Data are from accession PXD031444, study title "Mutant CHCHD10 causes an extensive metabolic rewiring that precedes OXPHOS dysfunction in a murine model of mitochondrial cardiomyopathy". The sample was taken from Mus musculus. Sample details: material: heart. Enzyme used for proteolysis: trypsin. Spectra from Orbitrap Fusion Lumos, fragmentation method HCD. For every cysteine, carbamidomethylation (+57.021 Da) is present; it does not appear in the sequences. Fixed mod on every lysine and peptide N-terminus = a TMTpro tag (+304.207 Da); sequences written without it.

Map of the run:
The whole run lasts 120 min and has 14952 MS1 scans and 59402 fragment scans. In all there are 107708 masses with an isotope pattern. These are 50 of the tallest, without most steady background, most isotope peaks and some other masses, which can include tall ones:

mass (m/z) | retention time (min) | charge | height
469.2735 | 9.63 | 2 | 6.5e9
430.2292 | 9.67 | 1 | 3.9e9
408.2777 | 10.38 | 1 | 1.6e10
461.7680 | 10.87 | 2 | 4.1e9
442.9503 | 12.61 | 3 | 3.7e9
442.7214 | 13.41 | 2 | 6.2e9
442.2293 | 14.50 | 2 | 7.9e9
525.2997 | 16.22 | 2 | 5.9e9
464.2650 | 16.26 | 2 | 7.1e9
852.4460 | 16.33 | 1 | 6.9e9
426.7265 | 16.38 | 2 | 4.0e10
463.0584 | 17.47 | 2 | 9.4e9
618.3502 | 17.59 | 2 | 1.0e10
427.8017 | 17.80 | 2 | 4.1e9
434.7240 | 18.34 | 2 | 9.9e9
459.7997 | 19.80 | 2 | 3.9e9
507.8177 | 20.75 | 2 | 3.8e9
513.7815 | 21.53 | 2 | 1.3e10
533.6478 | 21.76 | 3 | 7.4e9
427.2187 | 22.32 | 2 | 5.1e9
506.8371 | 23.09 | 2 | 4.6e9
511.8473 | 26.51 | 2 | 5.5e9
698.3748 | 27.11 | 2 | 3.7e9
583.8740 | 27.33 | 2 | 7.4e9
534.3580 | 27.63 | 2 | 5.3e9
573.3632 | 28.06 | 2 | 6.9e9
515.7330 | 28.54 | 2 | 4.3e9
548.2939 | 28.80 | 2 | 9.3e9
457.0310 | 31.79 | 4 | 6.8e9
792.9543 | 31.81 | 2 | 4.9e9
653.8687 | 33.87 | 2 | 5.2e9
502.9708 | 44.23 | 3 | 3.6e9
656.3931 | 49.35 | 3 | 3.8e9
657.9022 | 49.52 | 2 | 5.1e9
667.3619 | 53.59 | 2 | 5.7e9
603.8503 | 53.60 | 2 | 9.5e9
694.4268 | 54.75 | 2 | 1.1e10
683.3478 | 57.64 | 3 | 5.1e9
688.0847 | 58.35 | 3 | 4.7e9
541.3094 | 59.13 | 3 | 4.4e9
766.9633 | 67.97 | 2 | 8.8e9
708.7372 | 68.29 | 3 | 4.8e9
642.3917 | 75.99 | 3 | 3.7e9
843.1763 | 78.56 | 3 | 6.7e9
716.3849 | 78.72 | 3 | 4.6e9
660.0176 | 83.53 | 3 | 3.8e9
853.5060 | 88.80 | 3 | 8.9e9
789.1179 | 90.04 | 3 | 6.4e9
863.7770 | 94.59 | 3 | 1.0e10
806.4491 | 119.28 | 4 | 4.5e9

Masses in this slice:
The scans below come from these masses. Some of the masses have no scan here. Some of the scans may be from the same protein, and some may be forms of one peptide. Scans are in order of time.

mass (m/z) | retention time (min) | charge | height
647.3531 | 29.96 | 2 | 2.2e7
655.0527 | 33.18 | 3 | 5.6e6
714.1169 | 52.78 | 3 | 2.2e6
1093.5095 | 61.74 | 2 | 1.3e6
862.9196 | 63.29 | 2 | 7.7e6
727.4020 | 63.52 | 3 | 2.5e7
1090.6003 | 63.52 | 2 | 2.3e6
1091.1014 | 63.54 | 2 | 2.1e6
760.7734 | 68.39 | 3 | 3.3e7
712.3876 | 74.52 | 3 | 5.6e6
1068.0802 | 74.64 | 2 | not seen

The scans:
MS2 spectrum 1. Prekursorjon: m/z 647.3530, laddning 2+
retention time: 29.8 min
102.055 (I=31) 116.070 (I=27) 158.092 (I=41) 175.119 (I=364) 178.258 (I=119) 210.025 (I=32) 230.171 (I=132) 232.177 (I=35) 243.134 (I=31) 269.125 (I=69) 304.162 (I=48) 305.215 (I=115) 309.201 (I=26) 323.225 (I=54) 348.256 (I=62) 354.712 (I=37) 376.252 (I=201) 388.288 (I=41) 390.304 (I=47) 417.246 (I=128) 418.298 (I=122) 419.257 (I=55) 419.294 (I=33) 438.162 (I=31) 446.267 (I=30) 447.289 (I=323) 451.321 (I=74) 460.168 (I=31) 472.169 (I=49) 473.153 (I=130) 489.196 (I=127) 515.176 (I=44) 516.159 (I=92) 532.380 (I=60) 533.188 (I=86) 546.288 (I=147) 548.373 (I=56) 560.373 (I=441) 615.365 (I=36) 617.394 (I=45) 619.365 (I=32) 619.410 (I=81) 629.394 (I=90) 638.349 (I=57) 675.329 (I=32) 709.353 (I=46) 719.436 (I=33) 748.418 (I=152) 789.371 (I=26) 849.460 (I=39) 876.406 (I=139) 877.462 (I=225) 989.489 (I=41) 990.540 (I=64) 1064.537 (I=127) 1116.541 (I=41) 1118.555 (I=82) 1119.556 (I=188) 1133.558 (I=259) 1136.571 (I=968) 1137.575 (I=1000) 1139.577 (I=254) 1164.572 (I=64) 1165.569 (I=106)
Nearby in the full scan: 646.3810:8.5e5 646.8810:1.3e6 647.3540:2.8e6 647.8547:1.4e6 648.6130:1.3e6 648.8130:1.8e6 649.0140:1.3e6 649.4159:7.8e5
Fragment matches: 102.055 = imm E; 158.092 = y1-NH3; 175.119 = y1; 304.162 = y2; 305.215 = whole tag; 390.304 = a1; 417.246 = y3; 418.298 = b1; 460.168 = internal SNEE; 546.288 = y4; 638.349 = p-H2O^2; 675.329 = y5; 748.418 = b4; 789.371 = y6; 849.460 = a5; 876.406 = y7; 877.462 = b5; 990.540 = b6
First choice: LSNEELER (confident)

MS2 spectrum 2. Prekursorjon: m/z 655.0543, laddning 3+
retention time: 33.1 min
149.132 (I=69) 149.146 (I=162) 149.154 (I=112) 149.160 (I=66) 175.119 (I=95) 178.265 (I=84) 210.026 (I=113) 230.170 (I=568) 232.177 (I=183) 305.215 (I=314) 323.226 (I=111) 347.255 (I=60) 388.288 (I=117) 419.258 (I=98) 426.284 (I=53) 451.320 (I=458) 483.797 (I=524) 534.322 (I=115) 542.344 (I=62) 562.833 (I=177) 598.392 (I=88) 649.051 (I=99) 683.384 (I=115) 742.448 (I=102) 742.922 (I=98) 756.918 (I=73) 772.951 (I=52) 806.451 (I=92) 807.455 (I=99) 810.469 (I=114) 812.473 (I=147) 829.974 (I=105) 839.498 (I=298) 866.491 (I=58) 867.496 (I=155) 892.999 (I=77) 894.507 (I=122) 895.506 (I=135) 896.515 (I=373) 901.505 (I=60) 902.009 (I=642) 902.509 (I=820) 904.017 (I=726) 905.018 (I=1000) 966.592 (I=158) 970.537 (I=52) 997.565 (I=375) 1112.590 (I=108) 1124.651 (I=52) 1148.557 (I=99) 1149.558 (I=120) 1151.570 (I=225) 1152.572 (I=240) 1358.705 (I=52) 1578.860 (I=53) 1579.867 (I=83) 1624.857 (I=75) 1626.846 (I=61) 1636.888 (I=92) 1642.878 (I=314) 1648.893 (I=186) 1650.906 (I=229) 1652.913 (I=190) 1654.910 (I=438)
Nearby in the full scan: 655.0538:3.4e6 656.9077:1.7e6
Fragment matches: 305.215 = whole tag; 419.258 = b1; 426.284 = b2^2; 451.320 = y1; 483.797 = b3^2; 534.322 = b4^2; 562.833 = b5^2; 598.392 = y2; 649.051 = p-H2O^3; 683.384 = b8^2; 742.448 = y4; 756.918 = b9^2; 772.951 = y9^2; 839.498 = y5; 896.515 = y6; 966.592 = b3; 997.565 = y7; 1112.590 = y8; 1124.651 = b5
First choice: NKDTGPSGFK (confident)

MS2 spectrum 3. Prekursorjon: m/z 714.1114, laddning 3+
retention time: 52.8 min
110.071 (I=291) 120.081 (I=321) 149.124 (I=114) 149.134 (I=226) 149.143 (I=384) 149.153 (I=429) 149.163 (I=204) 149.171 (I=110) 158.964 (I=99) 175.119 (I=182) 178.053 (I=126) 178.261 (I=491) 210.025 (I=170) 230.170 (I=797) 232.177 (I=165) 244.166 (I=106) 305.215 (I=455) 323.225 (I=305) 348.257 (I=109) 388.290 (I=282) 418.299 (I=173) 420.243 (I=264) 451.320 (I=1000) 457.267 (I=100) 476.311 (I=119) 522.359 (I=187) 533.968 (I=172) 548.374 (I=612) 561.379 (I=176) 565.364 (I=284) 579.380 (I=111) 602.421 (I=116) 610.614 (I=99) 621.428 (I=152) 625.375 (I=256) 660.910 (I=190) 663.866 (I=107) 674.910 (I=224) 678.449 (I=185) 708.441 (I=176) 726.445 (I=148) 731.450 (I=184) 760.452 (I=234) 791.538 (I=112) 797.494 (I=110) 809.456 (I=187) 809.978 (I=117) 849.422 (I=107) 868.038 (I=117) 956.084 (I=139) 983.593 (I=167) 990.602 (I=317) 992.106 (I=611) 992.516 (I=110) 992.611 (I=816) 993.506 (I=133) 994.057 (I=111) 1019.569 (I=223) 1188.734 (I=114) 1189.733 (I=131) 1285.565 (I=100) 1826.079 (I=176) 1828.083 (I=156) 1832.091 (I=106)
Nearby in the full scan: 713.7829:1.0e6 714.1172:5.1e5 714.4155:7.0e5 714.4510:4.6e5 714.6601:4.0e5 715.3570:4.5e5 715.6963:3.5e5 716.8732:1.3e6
Fragment matches: 305.215 = whole tag; 451.320 = y1; 522.359 = y2; 548.374 = a3; 561.379 = b5^2; 621.428 = y3; 708.441 = p-NH3^3; 726.445 = y8^2; 760.452 = b9^2; 809.978 = b10^2; 868.038 = y11^2; 1019.569 = y7
First choice: TLGIKGPEDVAK (confident)

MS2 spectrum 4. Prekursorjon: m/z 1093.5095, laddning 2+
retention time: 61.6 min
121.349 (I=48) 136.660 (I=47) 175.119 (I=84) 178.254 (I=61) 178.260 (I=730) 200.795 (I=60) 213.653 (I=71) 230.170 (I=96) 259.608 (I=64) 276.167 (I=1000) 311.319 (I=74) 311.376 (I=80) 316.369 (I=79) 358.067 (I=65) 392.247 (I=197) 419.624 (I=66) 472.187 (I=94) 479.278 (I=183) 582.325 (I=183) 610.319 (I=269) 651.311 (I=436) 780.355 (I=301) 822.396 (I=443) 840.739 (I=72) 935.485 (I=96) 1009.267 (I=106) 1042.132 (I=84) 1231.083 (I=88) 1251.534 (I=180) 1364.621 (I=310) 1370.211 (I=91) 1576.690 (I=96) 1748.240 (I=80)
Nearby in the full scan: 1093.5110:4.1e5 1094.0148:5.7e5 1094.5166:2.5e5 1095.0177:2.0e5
Fragment matches: 175.119 = y1; 276.167 = y2; 392.247 = b1; 472.187 = internal PGAMD; 479.278 = b2; 582.325 = a3; 610.319 = b3; 651.311 = y5; 780.355 = y6; 822.396 = b5; 935.485 = b6; 1251.534 = y11; 1364.621 = y12; 1576.690 = y14
First choice: SSMPDLPGAMDEPYDTR (confident)

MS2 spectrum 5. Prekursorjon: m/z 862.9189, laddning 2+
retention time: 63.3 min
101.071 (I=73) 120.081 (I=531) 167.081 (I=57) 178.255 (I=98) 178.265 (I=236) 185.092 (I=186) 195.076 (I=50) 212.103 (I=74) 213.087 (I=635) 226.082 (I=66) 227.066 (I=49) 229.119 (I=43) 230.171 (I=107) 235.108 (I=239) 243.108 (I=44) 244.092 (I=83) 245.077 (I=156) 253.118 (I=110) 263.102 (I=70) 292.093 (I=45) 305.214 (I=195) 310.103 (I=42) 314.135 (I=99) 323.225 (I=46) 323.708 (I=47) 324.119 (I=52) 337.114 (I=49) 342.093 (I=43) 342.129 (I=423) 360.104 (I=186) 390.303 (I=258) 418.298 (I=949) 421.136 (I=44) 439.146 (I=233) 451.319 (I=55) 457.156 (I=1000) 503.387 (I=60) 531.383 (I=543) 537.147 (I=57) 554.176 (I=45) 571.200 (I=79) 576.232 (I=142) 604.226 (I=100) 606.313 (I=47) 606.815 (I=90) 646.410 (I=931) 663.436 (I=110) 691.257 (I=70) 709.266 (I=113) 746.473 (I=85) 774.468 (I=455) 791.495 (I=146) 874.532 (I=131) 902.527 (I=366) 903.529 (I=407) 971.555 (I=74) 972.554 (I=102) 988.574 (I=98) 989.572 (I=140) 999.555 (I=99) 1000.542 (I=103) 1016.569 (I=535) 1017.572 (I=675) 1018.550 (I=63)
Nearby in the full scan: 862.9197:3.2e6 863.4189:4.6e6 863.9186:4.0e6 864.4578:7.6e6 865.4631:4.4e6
Fragment matches: 101.071 = imm Q; 120.081 = imm F; 185.092 = internal PD-CO; 212.103 = internal NP; 213.087 = internal PD; 227.066 = internal DE-H2O; 229.119 = internal LD; 235.108 = y2-H2O; 243.108 = internal QN; 244.092 = internal DQ; 245.077 = internal DE; 253.118 = y2; 263.102 = internal DF; 305.214 = whole tag; 324.119 = internal PDE-H2O; 342.093 = internal DED-H2O; 342.129 = internal PDE; 360.104 = internal DED; 390.303 = a1; 418.298 = b1; 457.156 = internal PDED; 503.387 = a2; 531.383 = b2; 604.226 = internal PDEDF; 646.410 = b3; 691.257 = y6-H2O; 709.266 = y6; 746.473 = a4; 774.468 = b4; 874.532 = a5; 902.527 = b5; 903.529 = b5 M+1; 988.574 = a6; 1016.569 = b6; 1017.572 = b6 M+1
First choice: LLDQQNPDEDFS (confident)

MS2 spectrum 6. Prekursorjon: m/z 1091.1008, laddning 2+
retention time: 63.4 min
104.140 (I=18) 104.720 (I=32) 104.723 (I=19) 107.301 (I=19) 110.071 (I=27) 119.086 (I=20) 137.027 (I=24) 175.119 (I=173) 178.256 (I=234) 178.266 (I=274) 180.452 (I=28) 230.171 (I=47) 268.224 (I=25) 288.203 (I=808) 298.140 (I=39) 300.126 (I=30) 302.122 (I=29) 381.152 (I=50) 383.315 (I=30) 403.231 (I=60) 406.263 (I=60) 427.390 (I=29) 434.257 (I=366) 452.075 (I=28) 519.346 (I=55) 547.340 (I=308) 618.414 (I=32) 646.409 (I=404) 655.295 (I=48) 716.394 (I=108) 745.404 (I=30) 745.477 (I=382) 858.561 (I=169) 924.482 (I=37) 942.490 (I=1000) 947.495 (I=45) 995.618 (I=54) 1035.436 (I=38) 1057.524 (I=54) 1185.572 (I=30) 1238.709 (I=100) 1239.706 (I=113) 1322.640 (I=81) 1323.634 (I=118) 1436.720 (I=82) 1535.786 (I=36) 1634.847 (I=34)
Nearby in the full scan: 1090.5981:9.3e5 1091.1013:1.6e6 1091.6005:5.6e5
Fragment matches: 110.071 = imm H; 175.119 = y1; 288.203 = y2; 298.140 = internal PEA; 381.152 = internal HQD; 403.231 = y3; 406.263 = a1; 434.257 = b1; 519.346 = a2; 547.340 = b2; 618.414 = a3; 646.409 = b3; 655.295 = internal PEALED; 716.394 = y6; 745.477 = b4; 858.561 = b5; 924.482 = y8-H2O; 942.490 = y8; 995.618 = b6; 1057.524 = y9; 1185.572 = y10; 1238.709 = b8; 1239.706 = b8 M+1; 1322.640 = y11; 1323.634 = y11 M+1
First choice: EIVVIHQDPEALEDIR via the M+1 peak (fairly confident)

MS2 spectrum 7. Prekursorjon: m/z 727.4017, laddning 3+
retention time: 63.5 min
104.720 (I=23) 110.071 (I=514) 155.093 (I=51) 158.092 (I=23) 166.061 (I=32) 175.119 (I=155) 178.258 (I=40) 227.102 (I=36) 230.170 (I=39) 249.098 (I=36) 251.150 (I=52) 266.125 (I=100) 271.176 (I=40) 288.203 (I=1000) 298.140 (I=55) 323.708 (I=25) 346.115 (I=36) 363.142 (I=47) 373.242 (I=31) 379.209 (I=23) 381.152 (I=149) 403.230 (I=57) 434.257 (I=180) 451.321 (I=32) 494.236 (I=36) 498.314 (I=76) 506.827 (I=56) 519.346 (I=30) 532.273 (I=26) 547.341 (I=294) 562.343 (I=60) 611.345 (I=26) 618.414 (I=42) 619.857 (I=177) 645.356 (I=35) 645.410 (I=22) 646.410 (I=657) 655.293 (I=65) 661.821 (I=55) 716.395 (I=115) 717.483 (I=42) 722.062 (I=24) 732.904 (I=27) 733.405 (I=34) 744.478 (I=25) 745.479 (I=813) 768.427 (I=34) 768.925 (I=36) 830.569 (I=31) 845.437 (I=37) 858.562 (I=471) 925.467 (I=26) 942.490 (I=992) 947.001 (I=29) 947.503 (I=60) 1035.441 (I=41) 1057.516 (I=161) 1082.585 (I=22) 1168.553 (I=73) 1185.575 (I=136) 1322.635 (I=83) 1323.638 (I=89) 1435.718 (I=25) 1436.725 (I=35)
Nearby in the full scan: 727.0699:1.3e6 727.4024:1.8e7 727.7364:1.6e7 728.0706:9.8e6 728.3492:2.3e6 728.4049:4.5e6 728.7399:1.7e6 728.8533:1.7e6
Fragment matches: 110.071 = imm H; 158.092 = y1-NH3; 175.119 = y1; 227.102 = internal PE; 251.150 = internal IH; 266.125 = internal HQ; 271.176 = y2-NH3; 288.203 = y2; 298.140 = internal PEA; 379.209 = internal IHQ; 381.152 = internal HQD; 403.230 = y3; 434.257 = b1; 494.236 = internal IHQD; 498.314 = b6^2; 519.346 = a2; 532.273 = y4; 547.341 = b2; 562.343 = b7^2; 611.345 = b8-NH3^2; 618.414 = a3; 619.857 = b8^2; 645.356 = y5; 646.410 = b3; 655.293 = internal PEALED; 661.821 = y11^2; 716.395 = y6; 717.483 = a4; 732.904 = b10^2; 733.405 = b10^2 M+1; 745.479 = b4; 768.427 = b11^2; 768.925 = b11^2 M+1; 830.569 = a5; 845.437 = y7; 858.562 = b5; 925.467 = y8-NH3; 942.490 = y8; 947.001 = b14^2; 947.503 = b14^2 M+1; 1057.516 = y9; 1168.553 = y10-NH3; 1185.575 = y10; 1322.635 = y11; 1323.638 = y11 M+1; 1435.718 = y12; 1436.725 = y12 M+1
First choice: EIVVIHQDPEALEDIR (confident)

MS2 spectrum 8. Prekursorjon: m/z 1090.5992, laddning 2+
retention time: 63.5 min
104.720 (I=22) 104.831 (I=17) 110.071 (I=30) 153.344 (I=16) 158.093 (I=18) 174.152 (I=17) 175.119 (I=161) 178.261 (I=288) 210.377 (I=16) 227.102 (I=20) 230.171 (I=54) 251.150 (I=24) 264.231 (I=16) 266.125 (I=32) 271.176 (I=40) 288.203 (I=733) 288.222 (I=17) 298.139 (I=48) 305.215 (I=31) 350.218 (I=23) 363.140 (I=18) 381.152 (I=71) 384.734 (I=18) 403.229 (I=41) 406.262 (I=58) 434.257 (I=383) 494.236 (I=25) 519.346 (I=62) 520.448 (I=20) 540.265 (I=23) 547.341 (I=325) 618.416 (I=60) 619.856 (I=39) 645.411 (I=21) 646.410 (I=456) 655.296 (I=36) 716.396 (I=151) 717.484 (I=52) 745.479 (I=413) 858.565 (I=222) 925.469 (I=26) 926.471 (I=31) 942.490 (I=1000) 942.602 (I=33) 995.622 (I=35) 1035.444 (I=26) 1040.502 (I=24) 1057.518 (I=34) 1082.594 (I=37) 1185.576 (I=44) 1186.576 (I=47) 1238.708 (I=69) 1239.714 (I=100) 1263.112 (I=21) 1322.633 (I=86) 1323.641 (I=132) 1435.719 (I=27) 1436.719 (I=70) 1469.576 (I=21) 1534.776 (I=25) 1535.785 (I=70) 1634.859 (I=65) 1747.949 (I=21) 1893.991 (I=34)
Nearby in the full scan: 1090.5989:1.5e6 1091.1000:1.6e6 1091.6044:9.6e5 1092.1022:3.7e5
Same neutral mass as scan 7, at another charge and at about the same time. Recurring here: scan 7's y2, y3, y6, y8, y9, y10, y11 and y12.
Fragment matches: 110.071 = imm H; 158.093 = y1-NH3; 175.119 = y1; 227.102 = internal PE; 251.150 = internal IH; 266.125 = internal HQ; 271.176 = y2-NH3; 288.203 = y2; 298.139 = internal PEA; 305.215 = whole tag; 350.218 = internal VIH; 381.152 = internal HQD; 403.229 = y3; 406.262 = a1; 434.257 = b1; 494.236 = internal IHQD; 519.346 = a2; 540.265 = internal PEALE; 547.341 = b2; 618.416 = a3; 619.856 = b8^2; 646.410 = b3; 655.296 = internal PEALED; 716.396 = y6; 717.484 = a4; 745.479 = b4; 858.565 = b5; 925.469 = y8-NH3; 942.490 = y8; 995.622 = b6; 1057.518 = y9; 1185.576 = y10; 1186.576 = y10 M+1; 1238.708 = b8; 1239.714 = b8 M+1; 1322.633 = y11; 1323.641 = y11 M+1; 1435.719 = y12; 1534.776 = y13
First choice: EIVVIHQDPEALEDIR (confident)

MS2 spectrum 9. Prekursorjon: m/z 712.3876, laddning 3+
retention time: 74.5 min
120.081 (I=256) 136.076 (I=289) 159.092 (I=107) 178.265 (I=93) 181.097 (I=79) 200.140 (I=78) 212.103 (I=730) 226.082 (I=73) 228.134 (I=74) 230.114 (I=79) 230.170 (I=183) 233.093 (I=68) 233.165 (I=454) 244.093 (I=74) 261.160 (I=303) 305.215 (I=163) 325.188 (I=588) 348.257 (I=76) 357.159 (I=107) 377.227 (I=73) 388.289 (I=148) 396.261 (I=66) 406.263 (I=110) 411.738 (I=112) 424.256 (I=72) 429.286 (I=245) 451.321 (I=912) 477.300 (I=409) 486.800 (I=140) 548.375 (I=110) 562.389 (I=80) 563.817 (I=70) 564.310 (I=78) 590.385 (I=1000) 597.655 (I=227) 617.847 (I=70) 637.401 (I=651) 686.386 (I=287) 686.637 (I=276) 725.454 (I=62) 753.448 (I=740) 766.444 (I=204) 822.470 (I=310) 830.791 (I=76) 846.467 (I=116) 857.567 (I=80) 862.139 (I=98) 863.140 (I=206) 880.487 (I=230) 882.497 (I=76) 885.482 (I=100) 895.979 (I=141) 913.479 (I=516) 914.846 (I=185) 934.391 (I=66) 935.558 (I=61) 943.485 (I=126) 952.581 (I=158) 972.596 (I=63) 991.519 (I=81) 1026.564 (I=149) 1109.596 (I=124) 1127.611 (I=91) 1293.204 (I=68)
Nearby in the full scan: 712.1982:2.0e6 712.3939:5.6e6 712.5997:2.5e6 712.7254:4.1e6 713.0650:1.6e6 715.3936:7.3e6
Fragment matches: 136.076 = imm Y; 159.092 = imm W; 212.103 = internal TQ-H2O; 226.082 = internal NE-H2O; 230.114 = internal TQ; 244.093 = internal NE; 305.215 = whole tag; 406.263 = b1; 451.321 = y1; 477.300 = b2; 562.389 = a3; 590.385 = b3; 637.401 = y2; 725.454 = a4; 753.448 = b4; 766.444 = y3; 880.487 = y4; 885.482 = a5; 913.479 = b5; 991.519 = y5-NH3; 1026.564 = b6; 1109.596 = y6; 1127.611 = b7
First choice: TAIYCLTQNEWK (confident)

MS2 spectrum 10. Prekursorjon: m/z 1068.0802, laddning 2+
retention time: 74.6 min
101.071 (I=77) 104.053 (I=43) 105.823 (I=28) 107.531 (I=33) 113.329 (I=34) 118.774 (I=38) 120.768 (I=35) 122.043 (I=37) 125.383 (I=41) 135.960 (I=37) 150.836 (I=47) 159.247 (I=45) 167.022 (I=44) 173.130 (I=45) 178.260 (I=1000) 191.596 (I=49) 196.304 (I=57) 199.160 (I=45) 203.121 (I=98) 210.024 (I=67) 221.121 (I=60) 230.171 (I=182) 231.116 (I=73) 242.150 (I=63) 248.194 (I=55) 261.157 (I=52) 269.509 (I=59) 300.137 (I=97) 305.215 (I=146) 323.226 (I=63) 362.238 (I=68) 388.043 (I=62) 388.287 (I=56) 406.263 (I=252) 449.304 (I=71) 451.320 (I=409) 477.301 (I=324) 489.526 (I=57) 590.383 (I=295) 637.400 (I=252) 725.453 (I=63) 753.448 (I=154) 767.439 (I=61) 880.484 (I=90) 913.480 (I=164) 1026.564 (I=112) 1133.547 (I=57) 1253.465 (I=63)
The same neutral mass as scan 9, in a different charge state and at about the same time. Recurring here: scan 9's b2, b3, b4, b5, b6, y1, y2 and y4.
Fragment matches: 101.071 = imm Q; 305.215 = whole tag; 406.263 = b1; 449.304 = a2; 451.320 = y1; 477.301 = b2; 590.383 = b3; 637.400 = y2; 725.453 = a4; 753.448 = b4; 880.484 = y4; 913.480 = b5; 1026.564 = b6
First choice: TAIYCLTQNEWK (confident)

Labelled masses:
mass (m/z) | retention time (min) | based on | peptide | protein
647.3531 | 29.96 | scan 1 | LSNEELER | Iars1
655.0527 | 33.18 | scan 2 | NKDTGPSGFK | Slc12a7
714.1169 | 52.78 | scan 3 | TLGIKGPEDVAK | Iars1
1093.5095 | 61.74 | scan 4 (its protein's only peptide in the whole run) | SSMPDLPGAMDEPYDTR | Kyat1 (rests on one peptide)
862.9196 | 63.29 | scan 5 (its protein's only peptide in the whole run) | LLDQQNPDEDFS | Crk (rests on one peptide)
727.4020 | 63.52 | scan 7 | EIVVIHQDPEALEDIR | Iars1
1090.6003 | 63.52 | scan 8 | EIVVIHQDPEALEDIR | Iars1
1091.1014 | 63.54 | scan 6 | EIVVIHQDPEALEDIR via the M+1 peak | Iars1
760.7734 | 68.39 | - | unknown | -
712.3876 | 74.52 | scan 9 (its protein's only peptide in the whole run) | TAIYCLTQNEWK | Dcun1d2 (rests on one peptide)
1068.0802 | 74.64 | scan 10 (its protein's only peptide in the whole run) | TAIYCLTQNEWK | Dcun1d2 (rests on one peptide)

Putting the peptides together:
- Scans 1, 3, 6, 7 and 8: 3 peptides of Isoleucine--tRNA ligase, cytoplasmic (Iars1, Q8BU30). These scans cover residues 99-110, 849-864 and 919-926 of its 1262 residues.